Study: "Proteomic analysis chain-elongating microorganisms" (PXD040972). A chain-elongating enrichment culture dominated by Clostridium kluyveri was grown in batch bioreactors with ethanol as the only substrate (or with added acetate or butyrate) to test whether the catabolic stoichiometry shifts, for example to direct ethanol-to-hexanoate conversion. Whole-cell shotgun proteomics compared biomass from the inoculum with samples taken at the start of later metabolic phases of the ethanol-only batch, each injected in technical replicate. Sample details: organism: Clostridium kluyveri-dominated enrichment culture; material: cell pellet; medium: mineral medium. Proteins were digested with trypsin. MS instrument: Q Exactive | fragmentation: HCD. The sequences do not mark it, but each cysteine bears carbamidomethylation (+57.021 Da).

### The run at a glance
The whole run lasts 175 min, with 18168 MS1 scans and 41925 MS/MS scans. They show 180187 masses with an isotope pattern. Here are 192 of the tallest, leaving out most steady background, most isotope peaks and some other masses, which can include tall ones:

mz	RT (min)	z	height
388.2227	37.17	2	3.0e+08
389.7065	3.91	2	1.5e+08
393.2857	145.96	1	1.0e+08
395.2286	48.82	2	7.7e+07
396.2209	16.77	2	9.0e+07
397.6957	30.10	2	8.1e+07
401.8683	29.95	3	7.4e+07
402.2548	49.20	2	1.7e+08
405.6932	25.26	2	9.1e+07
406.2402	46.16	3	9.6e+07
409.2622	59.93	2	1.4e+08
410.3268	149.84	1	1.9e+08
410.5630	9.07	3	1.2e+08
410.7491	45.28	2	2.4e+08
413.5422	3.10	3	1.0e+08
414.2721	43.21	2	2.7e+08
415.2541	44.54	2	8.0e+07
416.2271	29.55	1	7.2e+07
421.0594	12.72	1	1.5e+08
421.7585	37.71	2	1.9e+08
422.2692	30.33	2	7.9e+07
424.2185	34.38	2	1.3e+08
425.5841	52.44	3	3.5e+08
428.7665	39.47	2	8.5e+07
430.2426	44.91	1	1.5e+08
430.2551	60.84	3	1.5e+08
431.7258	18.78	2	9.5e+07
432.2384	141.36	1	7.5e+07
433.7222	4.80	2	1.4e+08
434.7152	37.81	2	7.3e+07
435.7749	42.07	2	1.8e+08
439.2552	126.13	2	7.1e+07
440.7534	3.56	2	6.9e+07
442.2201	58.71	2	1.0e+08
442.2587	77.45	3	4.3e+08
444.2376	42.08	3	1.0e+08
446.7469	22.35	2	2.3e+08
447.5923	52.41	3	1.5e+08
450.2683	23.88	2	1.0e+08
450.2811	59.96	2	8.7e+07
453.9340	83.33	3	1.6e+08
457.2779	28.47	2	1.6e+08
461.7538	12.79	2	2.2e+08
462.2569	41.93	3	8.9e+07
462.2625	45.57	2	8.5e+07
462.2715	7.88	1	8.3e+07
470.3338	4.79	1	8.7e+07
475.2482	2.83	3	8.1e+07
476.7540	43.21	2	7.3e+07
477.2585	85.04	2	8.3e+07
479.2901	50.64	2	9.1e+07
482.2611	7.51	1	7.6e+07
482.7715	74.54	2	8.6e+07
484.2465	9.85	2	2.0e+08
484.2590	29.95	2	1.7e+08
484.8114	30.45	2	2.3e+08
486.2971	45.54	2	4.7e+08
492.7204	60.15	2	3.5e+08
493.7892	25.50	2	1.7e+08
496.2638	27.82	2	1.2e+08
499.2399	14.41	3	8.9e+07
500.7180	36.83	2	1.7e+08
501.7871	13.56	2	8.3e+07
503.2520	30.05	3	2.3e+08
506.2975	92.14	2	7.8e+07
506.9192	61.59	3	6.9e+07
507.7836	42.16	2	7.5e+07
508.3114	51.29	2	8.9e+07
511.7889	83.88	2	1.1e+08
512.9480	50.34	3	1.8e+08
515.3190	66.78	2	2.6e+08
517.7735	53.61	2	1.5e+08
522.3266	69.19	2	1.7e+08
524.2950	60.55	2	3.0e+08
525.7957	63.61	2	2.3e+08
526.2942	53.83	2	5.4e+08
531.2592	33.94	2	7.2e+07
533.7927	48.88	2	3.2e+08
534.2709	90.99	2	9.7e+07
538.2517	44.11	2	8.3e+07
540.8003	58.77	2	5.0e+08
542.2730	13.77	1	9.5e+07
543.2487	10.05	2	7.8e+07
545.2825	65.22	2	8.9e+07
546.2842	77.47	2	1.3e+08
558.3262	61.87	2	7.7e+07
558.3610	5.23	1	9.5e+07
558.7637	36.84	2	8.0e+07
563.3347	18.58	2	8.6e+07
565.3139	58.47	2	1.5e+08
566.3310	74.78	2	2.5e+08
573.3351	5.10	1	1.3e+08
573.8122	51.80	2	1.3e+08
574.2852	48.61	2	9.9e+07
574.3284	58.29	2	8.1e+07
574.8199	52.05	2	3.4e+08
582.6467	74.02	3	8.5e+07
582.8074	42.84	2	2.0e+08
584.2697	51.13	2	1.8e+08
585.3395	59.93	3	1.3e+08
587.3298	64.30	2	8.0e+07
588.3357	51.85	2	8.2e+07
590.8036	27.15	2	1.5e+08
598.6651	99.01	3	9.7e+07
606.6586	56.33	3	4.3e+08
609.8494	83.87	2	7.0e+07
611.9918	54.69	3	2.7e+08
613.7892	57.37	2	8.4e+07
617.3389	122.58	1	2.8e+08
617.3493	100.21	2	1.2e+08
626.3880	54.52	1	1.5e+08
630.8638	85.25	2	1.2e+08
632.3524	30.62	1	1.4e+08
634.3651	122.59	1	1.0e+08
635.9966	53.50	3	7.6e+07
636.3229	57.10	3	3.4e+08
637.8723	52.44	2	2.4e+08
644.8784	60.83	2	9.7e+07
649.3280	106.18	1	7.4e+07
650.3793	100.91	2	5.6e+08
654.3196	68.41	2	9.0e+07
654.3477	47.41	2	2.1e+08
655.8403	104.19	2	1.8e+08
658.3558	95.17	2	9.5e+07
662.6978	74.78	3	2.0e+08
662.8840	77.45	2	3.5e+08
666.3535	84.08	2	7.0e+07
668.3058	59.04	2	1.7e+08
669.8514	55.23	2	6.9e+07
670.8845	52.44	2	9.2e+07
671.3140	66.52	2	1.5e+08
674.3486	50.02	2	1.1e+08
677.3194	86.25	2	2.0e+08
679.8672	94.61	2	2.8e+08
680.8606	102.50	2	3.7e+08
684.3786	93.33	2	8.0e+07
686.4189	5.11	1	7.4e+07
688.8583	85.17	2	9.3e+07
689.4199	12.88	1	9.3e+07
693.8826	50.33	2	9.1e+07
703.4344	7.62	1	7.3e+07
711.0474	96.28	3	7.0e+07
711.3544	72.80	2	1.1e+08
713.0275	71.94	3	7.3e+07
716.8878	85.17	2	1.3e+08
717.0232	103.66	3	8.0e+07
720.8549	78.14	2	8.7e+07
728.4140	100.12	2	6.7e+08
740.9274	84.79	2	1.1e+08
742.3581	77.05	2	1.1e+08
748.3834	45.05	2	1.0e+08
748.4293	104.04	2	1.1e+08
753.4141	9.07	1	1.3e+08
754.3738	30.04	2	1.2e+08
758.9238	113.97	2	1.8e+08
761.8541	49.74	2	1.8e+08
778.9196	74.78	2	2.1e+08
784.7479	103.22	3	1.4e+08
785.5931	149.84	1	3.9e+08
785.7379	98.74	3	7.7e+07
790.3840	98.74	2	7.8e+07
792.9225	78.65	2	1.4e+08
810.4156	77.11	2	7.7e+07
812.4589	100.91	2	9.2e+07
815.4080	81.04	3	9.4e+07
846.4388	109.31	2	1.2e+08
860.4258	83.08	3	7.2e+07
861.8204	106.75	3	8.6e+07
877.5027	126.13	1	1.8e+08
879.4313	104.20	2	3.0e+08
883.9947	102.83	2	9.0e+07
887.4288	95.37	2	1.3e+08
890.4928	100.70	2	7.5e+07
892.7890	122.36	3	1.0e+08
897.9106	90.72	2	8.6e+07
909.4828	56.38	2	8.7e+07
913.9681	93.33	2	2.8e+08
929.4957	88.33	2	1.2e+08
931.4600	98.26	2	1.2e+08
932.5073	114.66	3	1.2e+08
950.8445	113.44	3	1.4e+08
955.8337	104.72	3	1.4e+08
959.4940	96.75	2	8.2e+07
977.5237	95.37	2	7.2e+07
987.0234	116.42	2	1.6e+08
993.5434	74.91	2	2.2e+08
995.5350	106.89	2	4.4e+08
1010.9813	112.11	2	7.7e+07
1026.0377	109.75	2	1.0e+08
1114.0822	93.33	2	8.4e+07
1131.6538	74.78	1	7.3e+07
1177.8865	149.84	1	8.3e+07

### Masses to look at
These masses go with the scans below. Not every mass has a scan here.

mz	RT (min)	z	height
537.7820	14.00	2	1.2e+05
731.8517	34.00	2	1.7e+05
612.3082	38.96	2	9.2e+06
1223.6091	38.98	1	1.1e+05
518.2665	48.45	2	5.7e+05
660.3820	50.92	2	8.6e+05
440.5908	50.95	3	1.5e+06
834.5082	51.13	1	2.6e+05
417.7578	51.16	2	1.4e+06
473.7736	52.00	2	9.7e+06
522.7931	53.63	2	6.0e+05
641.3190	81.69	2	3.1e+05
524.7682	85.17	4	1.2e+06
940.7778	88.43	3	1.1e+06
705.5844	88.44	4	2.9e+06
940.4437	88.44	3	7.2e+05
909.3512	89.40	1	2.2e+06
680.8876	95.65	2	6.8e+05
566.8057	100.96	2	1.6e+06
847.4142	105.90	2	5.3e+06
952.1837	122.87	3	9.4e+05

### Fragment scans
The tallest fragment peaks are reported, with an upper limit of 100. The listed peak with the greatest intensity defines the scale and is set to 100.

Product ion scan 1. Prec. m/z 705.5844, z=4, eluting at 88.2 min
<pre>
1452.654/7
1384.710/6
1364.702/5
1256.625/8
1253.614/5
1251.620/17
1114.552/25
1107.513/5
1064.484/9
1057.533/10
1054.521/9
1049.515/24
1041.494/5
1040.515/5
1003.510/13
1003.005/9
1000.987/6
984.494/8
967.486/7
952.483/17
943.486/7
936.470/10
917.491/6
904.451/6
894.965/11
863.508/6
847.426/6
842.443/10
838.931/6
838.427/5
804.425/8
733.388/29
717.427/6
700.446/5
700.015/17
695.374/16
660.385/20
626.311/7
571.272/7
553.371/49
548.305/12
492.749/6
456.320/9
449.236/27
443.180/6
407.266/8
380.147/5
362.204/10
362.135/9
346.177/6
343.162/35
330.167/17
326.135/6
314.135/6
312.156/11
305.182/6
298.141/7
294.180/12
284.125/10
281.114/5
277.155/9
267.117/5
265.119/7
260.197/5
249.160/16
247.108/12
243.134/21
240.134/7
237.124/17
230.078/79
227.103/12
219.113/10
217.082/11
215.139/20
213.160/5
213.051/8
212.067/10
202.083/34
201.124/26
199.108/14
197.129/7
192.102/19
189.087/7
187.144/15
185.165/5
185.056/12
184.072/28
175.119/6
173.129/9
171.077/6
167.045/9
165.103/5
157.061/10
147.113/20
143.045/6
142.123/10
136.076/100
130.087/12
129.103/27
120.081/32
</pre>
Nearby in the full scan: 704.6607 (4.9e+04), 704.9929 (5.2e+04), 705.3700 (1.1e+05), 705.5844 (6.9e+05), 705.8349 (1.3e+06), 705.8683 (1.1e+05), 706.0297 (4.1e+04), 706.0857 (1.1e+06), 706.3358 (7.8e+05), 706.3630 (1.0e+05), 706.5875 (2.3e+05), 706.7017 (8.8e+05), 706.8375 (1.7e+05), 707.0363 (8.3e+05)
Fragment annotation:
  147.113 y1 +K
  305.182 y3 +GT
  362.204 y4 +G
  449.236 y5 +S
  548.305 y6 +V
  695.374 y7 +F
  842.443 y8 +F
  943.486 y9 +T
  1057.533 y10 +N
  1114.552 y11 +G
  1251.620 y12 +H
  626.311 y12(2+)
  1364.702 y13 +I
  936.470 y17(2+)
  1000.987 y18(2+) +E
  1049.515 y19(2+) +P
  700.015 y19(3+)
  230.078 b2 +ND
  343.162 b3 +I
  129.103 y1-18
  130.087 y1-17
  1040.515 y10-17
  212.067 b2-18
  213.051 b2-17
  326.135 b3-17
  202.083 a2
  189.087 internal TD-28
  199.108 internal PE-28
  217.082 internal TD
  227.103 internal PE
  237.124 internal YT-28
  247.108 internal YT-18
  249.160 internal IY-28
  265.119 internal YT
  277.155 internal IY
  314.135 internal TDP
  362.135 internal YTD-18
  380.147 internal YTD
  443.180 internal TDPE
  571.272 internal PESEK
  120.081 imm. F
  136.076 imm. Y
Interpretation: NDIYTDPESEKYIHGNTFFVSGGTK
Match probability: 99%

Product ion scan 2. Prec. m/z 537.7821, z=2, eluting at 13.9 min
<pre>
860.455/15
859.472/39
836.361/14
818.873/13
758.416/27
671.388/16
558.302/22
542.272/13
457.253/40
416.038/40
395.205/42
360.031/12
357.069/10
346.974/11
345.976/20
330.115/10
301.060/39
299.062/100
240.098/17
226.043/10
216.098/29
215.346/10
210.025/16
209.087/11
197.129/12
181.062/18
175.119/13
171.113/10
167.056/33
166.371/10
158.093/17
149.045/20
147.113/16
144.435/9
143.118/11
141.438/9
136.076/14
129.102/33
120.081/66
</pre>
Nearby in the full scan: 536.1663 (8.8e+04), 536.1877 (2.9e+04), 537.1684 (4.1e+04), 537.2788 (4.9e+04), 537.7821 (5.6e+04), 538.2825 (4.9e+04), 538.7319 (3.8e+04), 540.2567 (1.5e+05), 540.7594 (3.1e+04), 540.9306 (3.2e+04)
Fragment annotation:
  175.119 y1 +R
  457.253 y4 +PGQ
  558.302 y5 +T
  671.388 y6 +L
  758.416 y7 +S
  859.472 y8 +T
  216.098 b2 +SQ
  158.093 y1-17
Interpretation: SQTSLTPGQR
Match probability: 99%

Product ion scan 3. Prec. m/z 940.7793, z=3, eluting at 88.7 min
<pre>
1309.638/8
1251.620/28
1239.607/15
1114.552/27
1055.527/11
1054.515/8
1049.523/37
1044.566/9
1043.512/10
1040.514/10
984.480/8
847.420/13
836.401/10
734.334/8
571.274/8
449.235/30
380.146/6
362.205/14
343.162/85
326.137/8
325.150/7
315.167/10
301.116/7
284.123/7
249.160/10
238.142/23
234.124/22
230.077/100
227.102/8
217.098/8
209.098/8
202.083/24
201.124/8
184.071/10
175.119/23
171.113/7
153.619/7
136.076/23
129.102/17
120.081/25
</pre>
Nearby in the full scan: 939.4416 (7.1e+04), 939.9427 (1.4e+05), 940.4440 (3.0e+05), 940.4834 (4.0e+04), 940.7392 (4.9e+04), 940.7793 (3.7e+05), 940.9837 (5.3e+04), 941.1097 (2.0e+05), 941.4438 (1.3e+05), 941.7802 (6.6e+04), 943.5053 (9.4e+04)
Fragment annotation:
  362.205 y4
  449.235 y5 +S
  1114.552 y11
  1251.620 y12 +H
  1049.523 y19(2+)
  230.077 b2 +ND
  343.162 b3 +I
  129.102 y1-18
  1040.514 y10-17
  325.150 b3-18
  326.137 b3-17
  202.083 a2
  315.167 a3
  227.102 internal PE
  380.146 internal YTD
  571.274 internal PESEK
  734.334 internal PESEKY
  120.081 imm. F
  136.076 imm. Y
Interpretation: NDIYTDPESEKYIHGNTFFVSGGTK at M+1
Match probability: 90%

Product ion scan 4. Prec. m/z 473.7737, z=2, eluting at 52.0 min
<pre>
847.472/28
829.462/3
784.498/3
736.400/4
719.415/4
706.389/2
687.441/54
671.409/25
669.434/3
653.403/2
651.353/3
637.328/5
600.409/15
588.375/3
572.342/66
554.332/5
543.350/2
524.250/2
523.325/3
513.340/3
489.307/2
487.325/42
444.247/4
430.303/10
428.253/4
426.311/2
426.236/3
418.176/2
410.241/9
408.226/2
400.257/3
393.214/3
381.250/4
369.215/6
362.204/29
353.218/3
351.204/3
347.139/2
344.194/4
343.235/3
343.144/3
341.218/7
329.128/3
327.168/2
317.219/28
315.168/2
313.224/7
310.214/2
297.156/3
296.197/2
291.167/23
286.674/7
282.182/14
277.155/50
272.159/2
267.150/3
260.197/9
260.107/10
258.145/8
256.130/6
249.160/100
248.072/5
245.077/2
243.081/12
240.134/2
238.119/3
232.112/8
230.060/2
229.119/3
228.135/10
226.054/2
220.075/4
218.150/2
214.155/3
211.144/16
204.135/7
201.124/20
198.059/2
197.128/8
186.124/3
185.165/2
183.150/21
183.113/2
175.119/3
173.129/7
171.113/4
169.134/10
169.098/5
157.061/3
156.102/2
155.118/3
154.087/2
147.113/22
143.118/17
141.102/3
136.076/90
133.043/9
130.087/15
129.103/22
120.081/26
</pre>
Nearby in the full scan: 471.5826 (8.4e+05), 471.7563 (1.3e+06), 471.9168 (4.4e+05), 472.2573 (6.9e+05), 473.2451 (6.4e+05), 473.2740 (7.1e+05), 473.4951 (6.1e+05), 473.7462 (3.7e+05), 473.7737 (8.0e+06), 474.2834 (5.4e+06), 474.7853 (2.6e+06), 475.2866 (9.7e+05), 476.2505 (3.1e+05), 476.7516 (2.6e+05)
Fragment annotation:
  147.113 y1 +K
  260.197 y2 +L
  317.219 y3 +G
  430.303 y4 +L
  487.325 y5 +G
  600.409 y6 +I
  687.441 y7 +S
  847.472 y8 +C
  260.107 b2 +VC
  347.139 b3 +S
  129.103 y1-18
  130.087 y1-17
  669.434 y7-18
  829.462 y8-18
  329.128 b3-18
  232.112 a2
  228.135 internal GLG
  240.134 internal SIG-18
  258.145 internal SIG
  341.218 internal IGLG
  418.176 internal CSIG
  133.043 imm. C(cam)
Interpretation: VCSIGLGLK
Match probability: 99%

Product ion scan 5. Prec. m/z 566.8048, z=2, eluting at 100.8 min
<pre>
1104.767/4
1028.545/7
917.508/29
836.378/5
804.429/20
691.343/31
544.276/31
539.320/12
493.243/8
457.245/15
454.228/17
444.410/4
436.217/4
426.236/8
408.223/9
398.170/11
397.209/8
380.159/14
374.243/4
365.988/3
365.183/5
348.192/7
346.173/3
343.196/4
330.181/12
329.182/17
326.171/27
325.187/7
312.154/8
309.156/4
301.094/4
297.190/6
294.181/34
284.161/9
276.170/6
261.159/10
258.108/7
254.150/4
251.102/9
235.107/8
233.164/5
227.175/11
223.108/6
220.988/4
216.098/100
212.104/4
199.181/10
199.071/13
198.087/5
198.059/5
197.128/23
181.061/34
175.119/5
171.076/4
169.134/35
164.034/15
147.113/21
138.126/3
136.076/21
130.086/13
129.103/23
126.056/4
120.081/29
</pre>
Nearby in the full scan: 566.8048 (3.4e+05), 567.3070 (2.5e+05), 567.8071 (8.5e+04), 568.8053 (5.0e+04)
Fragment annotation:
  147.113 y1 +K
  294.181 y2 +F
  457.245 y3 +Y
  544.276 y4 +S
  691.343 y5 +F
  346.173 y5(2+)
  804.429 y6 +L
  917.508 y7 +L
  216.098 b2 +SQ
  329.182 b3 +L
  129.103 y1-18
  130.086 y1-17
  276.170 y2-18
  1028.545 y8-17
  198.087 b2-18
  199.071 b2-17
  312.154 b3-17
  199.181 internal LL-28
  223.108 internal SY-28
  227.175 internal LL
  233.164 internal LF-28
  235.107 internal FS
  251.102 internal SY
  261.159 internal LF
  330.181 internal LFS-18
  348.192 internal LFS
  374.243 internal LLF
  380.159 internal FSY-18
  398.170 internal FSY
  120.081 imm. F
  136.076 imm. Y
Interpretation: SQLLFSYFK
Match probability: 99%

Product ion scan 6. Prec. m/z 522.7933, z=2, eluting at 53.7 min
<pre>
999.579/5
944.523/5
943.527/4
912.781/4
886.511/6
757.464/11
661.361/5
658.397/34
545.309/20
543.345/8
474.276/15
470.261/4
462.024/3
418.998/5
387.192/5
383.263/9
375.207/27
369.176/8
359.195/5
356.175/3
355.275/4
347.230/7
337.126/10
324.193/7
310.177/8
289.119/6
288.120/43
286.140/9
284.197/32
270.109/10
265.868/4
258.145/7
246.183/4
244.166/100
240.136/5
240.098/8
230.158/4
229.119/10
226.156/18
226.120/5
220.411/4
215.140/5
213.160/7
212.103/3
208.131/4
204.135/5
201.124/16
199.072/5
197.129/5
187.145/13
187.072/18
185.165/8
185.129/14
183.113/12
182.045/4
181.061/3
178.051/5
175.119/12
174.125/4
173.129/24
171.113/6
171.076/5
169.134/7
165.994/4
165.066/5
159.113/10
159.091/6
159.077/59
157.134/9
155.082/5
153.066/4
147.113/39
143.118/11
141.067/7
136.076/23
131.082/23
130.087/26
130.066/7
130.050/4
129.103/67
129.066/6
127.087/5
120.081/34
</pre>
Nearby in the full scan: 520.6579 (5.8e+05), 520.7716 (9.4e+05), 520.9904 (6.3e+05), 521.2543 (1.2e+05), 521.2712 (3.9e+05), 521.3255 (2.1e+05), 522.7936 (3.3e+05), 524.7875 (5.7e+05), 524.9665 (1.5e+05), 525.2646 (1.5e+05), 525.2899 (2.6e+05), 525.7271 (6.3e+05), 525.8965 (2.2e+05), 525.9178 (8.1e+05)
Fragment annotation:
  147.113 y1 +K
  244.166 y2 +P
  375.207 y3 +M
  474.276 y4 +V
  545.309 y5 +A
  658.397 y6 +L
  757.464 y7 +V
  886.511 y8 +E
  943.527 y9 +G
  159.077 b2 +TG
  288.120 b3 +E
  387.192 b4 +V
  129.103 y1-18
  130.087 y1-17
  226.156 y2-18
  141.067 b2-18
  270.109 b3-18
  369.176 b4-18
  131.082 a2
  359.195 a4
  143.118 internal AV-28
  157.134 internal LA-28
  171.113 internal AV
  185.129 internal LA
  185.165 internal VL-28
  187.072 internal GE
  201.124 internal EV-28
  213.160 internal VL
  229.119 internal EV
  284.197 internal VLA
  286.140 internal GEV
  383.263 internal VLAV
Interpretation: TGEVLAVMPK
Match probability: 99%

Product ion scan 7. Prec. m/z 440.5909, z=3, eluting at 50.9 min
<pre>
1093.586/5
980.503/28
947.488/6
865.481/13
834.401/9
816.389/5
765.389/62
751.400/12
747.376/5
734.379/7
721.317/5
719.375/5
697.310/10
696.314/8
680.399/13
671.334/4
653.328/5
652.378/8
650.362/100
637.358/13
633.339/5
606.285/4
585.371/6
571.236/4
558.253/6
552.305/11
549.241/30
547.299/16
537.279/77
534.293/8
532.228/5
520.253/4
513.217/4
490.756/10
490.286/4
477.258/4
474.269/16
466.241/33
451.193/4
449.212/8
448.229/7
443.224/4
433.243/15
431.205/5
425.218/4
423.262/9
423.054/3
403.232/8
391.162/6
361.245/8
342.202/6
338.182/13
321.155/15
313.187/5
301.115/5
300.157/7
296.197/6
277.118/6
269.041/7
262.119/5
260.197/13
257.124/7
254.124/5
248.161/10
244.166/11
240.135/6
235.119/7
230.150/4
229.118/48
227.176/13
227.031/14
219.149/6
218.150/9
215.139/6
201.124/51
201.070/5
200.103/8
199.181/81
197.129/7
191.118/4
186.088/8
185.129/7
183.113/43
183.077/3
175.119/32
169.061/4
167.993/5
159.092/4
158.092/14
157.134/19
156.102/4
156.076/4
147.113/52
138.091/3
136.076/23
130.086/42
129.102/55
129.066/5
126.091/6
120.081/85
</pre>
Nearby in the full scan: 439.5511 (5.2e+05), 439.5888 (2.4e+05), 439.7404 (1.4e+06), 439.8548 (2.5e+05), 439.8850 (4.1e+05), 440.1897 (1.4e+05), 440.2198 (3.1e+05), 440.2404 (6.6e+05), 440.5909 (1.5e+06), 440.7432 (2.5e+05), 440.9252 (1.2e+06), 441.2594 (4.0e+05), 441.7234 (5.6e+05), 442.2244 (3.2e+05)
Fragment annotation:
  147.113 y1 +K
  260.197 y2 +L
  423.262 y3 +Y
  552.305 y4 +E
  680.399 y5 +K
  865.481 y7 +GQ
  433.243 y7(2+)
  980.503 y8 +D
  490.756 y8(2+)
  1093.586 y9 +L
  547.299 y9(2+)
  227.176 b2 +II
  129.102 y1-18
  130.086 y1-17
  534.293 y4-18
  199.181 a2
  301.115 internal DGQ
  342.202 internal ILD
  443.224 internal GQKE
  136.076 imm. Y
Interpretation: IILDGQKEYLK
Match probability: 99%

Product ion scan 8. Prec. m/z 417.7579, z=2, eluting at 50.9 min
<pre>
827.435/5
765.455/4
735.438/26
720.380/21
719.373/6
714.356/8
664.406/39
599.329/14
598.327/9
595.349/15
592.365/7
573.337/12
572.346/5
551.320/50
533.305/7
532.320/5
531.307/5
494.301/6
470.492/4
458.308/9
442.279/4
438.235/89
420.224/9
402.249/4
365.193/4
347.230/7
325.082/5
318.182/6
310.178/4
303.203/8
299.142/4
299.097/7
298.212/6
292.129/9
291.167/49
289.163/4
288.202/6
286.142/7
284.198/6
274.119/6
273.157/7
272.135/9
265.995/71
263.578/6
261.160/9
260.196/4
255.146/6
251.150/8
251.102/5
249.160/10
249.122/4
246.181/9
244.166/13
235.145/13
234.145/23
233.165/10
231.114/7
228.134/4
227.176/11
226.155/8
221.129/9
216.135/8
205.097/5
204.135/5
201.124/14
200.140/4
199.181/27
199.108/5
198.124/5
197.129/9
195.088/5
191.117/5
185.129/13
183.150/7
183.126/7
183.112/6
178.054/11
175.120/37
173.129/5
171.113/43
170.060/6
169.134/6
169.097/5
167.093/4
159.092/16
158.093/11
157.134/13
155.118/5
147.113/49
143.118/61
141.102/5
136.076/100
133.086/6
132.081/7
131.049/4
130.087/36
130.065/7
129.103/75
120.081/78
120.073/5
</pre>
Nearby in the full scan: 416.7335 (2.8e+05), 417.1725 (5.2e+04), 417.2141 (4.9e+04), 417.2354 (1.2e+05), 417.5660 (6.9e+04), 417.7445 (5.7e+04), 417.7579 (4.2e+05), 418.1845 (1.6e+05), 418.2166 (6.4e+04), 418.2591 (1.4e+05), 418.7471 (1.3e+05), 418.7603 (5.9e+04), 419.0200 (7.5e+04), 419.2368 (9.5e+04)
Fragment annotation:
  147.113 y1 +K
  234.145 y2 +S
  291.167 y3 +G
  438.235 y4 +F
  551.320 y5 +I
  664.406 y6 +I
  735.438 y7 +A
  171.113 b2 +VA
  284.198 b3 +I
  129.103 y1-18
  130.087 y1-17
  216.135 y2-18
  273.157 y3-18
  420.224 y4-18
  533.305 y5-18
  143.118 a2
  274.119 internal FGS-18
  292.129 internal FGS
  298.212 internal AII
  318.182 internal IFG
  120.081 imm. F
Interpretation: VAIIFGSK
Match probability: 99%

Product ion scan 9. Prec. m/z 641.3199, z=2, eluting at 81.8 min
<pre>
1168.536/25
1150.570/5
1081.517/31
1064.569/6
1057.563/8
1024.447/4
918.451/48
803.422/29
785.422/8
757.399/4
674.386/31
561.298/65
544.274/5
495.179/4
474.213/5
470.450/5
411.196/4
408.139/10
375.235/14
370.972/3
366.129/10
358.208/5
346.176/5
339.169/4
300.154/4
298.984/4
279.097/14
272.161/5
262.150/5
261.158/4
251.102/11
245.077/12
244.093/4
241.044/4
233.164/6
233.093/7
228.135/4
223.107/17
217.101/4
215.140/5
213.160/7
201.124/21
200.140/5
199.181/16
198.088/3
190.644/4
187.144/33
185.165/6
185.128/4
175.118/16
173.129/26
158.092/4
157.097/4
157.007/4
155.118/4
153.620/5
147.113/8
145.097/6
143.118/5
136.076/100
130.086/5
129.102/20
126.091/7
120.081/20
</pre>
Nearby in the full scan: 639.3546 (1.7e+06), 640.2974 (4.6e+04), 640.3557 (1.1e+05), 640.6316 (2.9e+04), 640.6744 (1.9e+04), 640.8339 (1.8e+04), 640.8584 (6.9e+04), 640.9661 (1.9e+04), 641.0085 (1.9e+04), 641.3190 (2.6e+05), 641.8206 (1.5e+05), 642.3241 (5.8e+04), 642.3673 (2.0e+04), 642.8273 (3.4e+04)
Fragment annotation:
  175.118 y1 +R
  262.150 y2 +S
  375.235 y3 +L
  561.298 y5 +GE
  674.386 y6 +L
  803.422 y7 +E
  918.451 y8 +D
  1081.517 y9 +Y
  1168.536 y10 +S
  201.124 b2 +LS
  158.092 y1-17
  358.208 y3-17
  544.274 y5-17
  785.422 y7-18
  346.176 b3-18
  173.129 a2
  223.107 internal SY-28
  233.093 internal SY-18
  245.077 internal DE
  251.102 internal SY
  279.097 internal YD
  300.154 internal ELG
  366.129 internal SYD
  408.139 internal YDE
  136.076 imm. Y
Interpretation: LSYDELGELSR
Match probability: 99%

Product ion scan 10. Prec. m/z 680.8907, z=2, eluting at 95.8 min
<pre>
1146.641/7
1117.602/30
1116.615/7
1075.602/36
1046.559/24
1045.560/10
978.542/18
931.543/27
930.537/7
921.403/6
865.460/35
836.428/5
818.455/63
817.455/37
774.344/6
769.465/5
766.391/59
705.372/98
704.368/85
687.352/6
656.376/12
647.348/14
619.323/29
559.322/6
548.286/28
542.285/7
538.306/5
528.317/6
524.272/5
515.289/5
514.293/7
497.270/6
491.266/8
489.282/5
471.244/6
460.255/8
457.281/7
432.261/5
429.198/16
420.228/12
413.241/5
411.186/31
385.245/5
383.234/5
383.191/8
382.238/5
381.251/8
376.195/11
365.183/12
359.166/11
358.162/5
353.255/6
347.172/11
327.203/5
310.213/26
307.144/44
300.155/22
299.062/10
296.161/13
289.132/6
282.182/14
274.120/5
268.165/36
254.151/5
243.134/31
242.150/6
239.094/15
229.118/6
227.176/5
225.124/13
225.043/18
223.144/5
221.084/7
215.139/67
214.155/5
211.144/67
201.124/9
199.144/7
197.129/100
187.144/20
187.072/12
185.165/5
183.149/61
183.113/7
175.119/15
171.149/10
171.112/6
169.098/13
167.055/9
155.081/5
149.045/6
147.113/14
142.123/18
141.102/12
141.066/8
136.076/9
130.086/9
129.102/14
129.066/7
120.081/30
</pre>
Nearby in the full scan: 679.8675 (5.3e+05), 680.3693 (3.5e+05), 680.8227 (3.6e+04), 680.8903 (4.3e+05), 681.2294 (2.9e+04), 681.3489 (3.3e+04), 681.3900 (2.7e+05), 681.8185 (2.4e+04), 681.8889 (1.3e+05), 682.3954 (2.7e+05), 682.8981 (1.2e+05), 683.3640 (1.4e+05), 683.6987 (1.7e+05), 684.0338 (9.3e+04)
Fragment annotation:
  147.113 y1 +K
  307.144 y2 +C
  420.228 y3 +I
  491.266 y4 +A
  548.286 y5 +G
  619.323 y6 +A
  766.391 y7 +F
  865.460 y8 +V
  978.542 y9 +L
  1075.602 y10 +P
  538.306 y10(2+)
  1146.641 y11 +A
  215.139 b2 +IT
  383.234 b4 +AP
  129.102 y1-18
  130.086 y1-17
  289.132 y2-18
  197.129 b2-18
  268.165 b3-18
  187.144 a2
  242.150 internal GAI
  282.182 internal APL
  310.213 internal PLV
  347.172 internal FAGA
  381.251 internal APLV
  457.281 internal PLVF
  528.317 internal PLVFA
  120.081 imm. F
Interpretation: ITAPLVFAGAICK
Match probability: 90%
Likely also present: ELADLLGGTIGGSR (2+, m/z 679.87): y1 175.119, b2 243.134, y4 376.195, b4 429.198, y5 489.282, b5 542.285, y7 647.348, y8 704.368, y9 817.455, y10 930.537, y11 1045.560

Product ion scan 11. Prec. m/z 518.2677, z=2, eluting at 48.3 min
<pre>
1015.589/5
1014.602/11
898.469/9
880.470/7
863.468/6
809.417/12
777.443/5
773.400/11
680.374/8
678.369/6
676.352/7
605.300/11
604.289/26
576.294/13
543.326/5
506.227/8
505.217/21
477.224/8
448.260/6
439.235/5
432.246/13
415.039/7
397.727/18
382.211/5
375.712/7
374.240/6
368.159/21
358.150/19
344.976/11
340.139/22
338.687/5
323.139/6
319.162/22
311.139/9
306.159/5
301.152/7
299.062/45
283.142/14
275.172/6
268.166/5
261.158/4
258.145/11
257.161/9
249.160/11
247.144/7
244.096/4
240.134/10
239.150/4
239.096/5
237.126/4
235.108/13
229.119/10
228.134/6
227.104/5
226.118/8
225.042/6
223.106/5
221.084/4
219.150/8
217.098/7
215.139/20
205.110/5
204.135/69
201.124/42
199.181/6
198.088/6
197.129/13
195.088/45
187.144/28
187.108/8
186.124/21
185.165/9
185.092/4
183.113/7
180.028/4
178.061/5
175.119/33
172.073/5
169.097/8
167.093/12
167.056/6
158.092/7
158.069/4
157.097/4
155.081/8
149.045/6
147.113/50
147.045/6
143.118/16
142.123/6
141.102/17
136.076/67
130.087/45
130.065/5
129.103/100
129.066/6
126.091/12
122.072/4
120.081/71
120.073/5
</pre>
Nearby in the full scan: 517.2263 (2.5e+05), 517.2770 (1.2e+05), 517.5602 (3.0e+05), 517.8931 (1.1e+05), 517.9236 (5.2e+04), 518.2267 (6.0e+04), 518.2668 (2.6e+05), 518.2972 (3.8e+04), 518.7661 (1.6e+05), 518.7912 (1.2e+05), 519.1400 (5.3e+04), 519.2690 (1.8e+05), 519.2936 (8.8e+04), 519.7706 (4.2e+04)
Fragment annotation:
  147.113 y1 +K
  204.135 y2 +G
  319.162 y3 +D
  432.246 y4 +L
  898.469 y8
  195.088 b2 +HG
  358.150 b3 +Y
  505.217 b4 +F
  604.289 b5 +V
  129.103 y1-18
  130.087 y1-17
  186.124 y2-18
  187.108 y2-17
  301.152 y3-18
  340.139 b3-18
  167.093 a2
  477.224 a4
  576.294 a5
  368.159 internal GYF
  120.081 imm. F
  136.076 imm. Y
Interpretation: HGYFVLDGK
Match probability: 99%

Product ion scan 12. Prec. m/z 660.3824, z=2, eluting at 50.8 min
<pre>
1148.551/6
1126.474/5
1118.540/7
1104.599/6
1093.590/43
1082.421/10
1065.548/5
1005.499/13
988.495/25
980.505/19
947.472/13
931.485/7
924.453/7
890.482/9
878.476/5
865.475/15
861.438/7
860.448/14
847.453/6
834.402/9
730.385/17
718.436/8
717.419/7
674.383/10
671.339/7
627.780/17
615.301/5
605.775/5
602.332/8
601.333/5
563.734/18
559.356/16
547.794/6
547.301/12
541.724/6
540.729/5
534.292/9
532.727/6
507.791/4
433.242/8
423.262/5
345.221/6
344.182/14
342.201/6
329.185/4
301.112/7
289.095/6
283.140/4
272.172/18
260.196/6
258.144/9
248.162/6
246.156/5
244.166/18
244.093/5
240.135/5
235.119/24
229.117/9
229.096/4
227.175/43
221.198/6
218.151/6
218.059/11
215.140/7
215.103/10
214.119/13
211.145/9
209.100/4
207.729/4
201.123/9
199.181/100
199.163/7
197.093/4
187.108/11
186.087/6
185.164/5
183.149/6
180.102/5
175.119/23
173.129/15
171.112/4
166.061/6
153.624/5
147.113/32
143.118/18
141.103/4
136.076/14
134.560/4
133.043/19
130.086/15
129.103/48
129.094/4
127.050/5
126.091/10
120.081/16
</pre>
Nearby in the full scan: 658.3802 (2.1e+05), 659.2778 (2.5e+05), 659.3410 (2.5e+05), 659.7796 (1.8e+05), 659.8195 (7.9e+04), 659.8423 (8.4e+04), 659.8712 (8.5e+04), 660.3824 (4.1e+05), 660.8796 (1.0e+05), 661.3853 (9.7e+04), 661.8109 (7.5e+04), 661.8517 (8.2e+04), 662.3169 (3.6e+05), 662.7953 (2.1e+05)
Same neutral mass as scan 7, at another charge and at about the same time. Shared peaks include that scan's y1, y2, y3, y7, y7(2+), y8, y9 and y9(2+).
Fragment annotation:
  147.113 y1 +K
  260.196 y2 +L
  423.262 y3 +Y
  865.475 y7
  433.242 y7(2+)
  980.505 y8 +D
  1093.590 y9 +L
  547.301 y9(2+)
  227.175 b2 +II
  129.103 y1-18
  130.086 y1-17
  534.292 y4-18
  199.181 a2
  301.112 internal DGQ
  342.201 internal ILD
  136.076 imm. Y
Interpretation: IILDGQKEYLK
Match probability: 99%

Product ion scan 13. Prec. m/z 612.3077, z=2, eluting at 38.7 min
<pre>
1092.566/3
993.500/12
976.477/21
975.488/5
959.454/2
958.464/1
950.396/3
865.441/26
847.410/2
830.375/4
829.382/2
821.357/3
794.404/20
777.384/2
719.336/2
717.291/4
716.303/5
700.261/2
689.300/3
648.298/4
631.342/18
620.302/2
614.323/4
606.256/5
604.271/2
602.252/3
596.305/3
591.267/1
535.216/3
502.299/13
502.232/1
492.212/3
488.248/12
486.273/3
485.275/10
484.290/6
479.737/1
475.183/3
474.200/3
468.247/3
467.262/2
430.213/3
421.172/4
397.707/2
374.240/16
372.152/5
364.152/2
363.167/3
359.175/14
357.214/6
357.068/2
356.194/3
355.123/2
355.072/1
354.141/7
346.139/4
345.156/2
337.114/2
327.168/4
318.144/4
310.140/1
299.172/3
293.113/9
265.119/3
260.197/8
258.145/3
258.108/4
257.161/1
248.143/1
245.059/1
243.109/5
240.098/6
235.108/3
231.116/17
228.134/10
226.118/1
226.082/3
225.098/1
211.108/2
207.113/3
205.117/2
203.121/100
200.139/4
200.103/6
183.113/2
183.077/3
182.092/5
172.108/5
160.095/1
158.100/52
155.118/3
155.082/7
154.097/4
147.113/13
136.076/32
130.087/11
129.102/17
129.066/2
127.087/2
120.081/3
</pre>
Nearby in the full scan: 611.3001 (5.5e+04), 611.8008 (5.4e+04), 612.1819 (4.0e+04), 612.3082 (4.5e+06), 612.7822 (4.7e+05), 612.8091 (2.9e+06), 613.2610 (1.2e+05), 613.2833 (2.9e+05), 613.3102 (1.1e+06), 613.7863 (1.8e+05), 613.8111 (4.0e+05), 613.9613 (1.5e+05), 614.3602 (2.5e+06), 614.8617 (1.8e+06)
Fragment annotation:
  147.113 y1 +K
  260.197 y2 +L
  374.240 y3 +N
  502.299 y4 +Q
  631.342 y5 +E
  794.404 y6 +Y
  397.707 y6(2+)
  865.441 y7 +A
  993.500 y8 +Q
  1092.566 y9 +V
  231.116 b2 +MV
  359.175 b3 +Q
  430.213 b4 +A
  129.102 y1-18
  130.087 y1-17
  357.214 y3-17
  484.290 y4-18
  485.275 y4-17
  777.384 y6-17
  975.488 y8-18
  976.477 y8-17
  488.248 y8-18(2+)
  203.121 a2
  172.108 internal QA-28
  200.103 internal QA
  200.139 internal VQ-28
  207.113 internal AY-28
  228.134 internal VQ
  235.108 internal AY
  240.098 internal EQ-18
  243.109 internal QN
  258.108 internal EQ
  265.119 internal YE-28
  293.113 internal YE
  299.172 internal VQA
  346.139 internal AYE-18
  354.141 internal EQN-18
  356.194 internal QNL
  363.167 internal QAY
  364.152 internal AYE
  372.152 internal EQN
  421.172 internal YEQ
  492.212 internal QAYE
  535.216 internal YEQN
  136.076 imm. Y
Interpretation: MVQAYEQNLK
Match probability: 99%

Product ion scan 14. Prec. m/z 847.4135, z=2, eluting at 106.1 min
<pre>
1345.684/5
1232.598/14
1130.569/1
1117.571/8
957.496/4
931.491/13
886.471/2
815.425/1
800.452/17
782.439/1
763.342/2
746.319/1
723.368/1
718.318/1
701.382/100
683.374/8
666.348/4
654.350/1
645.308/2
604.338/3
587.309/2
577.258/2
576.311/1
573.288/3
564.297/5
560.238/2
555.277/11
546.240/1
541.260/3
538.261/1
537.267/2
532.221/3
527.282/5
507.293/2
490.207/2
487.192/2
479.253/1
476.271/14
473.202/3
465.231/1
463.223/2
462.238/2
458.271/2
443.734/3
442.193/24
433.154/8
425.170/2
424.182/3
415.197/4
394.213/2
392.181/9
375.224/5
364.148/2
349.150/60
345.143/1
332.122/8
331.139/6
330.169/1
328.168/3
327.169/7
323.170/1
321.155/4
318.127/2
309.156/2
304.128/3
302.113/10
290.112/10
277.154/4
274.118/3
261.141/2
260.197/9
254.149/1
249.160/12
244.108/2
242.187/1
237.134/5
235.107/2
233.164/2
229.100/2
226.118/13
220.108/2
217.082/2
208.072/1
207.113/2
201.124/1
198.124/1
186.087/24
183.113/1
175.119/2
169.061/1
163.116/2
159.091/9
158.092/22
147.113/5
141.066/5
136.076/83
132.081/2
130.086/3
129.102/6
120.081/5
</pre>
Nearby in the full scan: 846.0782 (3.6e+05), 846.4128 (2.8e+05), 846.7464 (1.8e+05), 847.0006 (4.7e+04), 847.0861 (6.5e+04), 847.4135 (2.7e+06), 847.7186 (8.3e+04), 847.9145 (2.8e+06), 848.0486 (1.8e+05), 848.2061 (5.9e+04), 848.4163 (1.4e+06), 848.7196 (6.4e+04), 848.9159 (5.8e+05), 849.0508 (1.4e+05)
Fragment annotation:
  147.113 y1 +K
  260.197 y2 +L
  375.224 y3 +D
  476.271 y4 +T
  701.382 y6 +PQ
  800.452 y7 +V
  931.491 y8 +M
  1117.571 y9 +W
  1232.598 y10 +D
  1345.684 y11 +I
  186.087 b2 +NA
  349.150 b3 +Y
  462.238 b4 +I
  577.258 b5 +D
  763.342 b6 +W
  129.102 y1-18
  130.086 y1-17
  242.187 y2-18
  587.309 y5-17
  683.374 y6-18
  782.439 y7-18
  169.061 b2-17
  331.139 b3-18
  332.122 b3-17
  560.238 b5-17
  746.319 b6-17
  158.092 a2
  321.155 a3
  198.124 internal PQ-28
  207.113 internal AY-28
  217.082 internal TD
  226.118 internal PQ
  235.107 internal AY
  249.160 internal YI-28
  274.118 internal DW-28
  277.154 internal YI
  302.113 internal DW
  309.156 internal PQT-18
  318.127 internal WM
  327.169 internal PQT
  328.168 internal MVP
  345.143 internal QTD
  392.181 internal YID
  415.197 internal IDW
  433.154 internal DWM
  442.193 internal PQTD
  532.221 internal DWMV
  546.240 internal IDWM
  555.277 internal PQTDL
  136.076 imm. Y
  159.091 imm. W
Interpretation: NAYIDWMVPQTDLK
Match probability: 99%

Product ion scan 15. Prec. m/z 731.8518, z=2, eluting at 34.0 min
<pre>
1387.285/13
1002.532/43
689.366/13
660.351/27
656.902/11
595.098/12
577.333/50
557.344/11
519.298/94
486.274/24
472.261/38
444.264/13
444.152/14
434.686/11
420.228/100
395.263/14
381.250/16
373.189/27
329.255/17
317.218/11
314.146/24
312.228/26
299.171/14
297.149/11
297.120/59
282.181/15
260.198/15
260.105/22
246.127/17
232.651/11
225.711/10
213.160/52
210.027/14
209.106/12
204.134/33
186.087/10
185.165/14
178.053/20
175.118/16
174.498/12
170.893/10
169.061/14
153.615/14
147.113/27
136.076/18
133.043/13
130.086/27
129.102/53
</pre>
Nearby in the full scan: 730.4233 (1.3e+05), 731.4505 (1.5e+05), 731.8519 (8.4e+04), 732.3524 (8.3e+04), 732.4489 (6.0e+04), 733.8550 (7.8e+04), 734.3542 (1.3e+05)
Fragment annotation:
  147.113 y1 +K
  204.134 y2 +G
  317.218 y3 +L
  577.333 y5 +PY
  1002.532 y9
  186.087 b2 +QG
  314.146 b3 +Q
  129.102 y1-18
  130.086 y1-17
  169.061 b2-17
  297.120 b3-17
  444.152 b4-17
  136.076 imm. Y
Interpretation: QGQM(ox)PAQEPYLGK
Match probability: 95%

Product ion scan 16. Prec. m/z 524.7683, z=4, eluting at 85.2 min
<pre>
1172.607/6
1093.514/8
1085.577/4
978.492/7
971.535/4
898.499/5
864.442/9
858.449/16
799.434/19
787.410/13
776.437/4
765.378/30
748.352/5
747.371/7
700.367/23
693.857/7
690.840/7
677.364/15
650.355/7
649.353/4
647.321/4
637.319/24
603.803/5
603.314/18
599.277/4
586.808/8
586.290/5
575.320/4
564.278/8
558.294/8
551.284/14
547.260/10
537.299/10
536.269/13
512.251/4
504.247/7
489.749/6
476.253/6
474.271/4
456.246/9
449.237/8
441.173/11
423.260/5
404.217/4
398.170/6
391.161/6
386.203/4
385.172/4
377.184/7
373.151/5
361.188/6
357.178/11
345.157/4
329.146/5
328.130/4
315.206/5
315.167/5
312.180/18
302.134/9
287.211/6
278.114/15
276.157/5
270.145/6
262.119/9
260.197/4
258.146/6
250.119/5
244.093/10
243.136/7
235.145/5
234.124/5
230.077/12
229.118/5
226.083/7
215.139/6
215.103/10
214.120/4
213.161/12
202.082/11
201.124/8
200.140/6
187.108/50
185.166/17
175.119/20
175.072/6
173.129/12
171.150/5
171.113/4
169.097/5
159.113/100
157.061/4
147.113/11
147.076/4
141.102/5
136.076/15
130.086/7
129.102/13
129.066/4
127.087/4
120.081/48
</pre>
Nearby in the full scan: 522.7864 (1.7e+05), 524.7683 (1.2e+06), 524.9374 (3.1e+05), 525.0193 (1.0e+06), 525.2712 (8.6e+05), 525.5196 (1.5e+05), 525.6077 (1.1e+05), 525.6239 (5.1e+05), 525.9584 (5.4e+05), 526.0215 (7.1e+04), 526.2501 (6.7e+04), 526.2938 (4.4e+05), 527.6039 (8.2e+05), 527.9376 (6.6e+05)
Fragment annotation:
  175.119 y1 +R
  312.180 y2 +H
  449.237 y3 +H
  536.269 y4 +S
  637.319 y5 +T
  765.378 y6 +Q
  864.442 y7 +V
  978.492 y8 +N
  489.749 y8(2+)
  1093.514 y9 +D
  547.260 y9(2+)
  603.803 y10(2+) +L
  647.321 y11(2+) +S
  690.840 y12(2+) +S
  747.371 y13(2+) +I
  213.161 b2 +VL
  456.246 b4 +EN
  603.314 b5 +F
  748.352 y6-17
  586.290 b5-17
  185.166 a2
  575.320 a5
  329.146 internal DNV
  357.178 internal LEN
  373.151 internal ENF-18
  391.161 internal ENF
  504.247 internal LENF
  120.081 imm. F
Interpretation: VLENFISSLDNVQTSHHR
Match probability: 99%
Likely also present: NKFSSIVVYNYIK (3+, m/z 525.62): y1 147.113, y2 260.197, y3 423.260, b5 564.278, b6 677.364, y5 700.367, b7 776.437, y6 799.434, y7 898.499

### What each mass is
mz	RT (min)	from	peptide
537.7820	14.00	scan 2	SQTSLTPGQR
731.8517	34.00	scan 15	QGQM(ox)PAQEPYLGK
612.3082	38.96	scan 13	MVQAYEQNLK
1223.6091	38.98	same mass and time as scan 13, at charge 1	MVQAYEQNLK
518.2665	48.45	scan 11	HGYFVLDGK
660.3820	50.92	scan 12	IILDGQKEYLK
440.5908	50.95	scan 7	IILDGQKEYLK
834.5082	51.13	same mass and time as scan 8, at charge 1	VAIIFGSK
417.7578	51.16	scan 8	VAIIFGSK
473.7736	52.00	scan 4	VCSIGLGLK
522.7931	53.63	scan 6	TGEVLAVMPK
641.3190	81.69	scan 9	LSYDELGELSR
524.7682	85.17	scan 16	VLENFISSLDNVQTSHHR
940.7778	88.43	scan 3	NDIYTDPESEKYIHGNTFFVSGGTK at M+1
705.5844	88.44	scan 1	NDIYTDPESEKYIHGNTFFVSGGTK
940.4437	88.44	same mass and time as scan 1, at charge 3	NDIYTDPESEKYIHGNTFFVSGGTK
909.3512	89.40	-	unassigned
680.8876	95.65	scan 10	ITAPLVFAGAICK
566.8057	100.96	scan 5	SQLLFSYFK
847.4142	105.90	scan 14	NAYIDWMVPQTDLK
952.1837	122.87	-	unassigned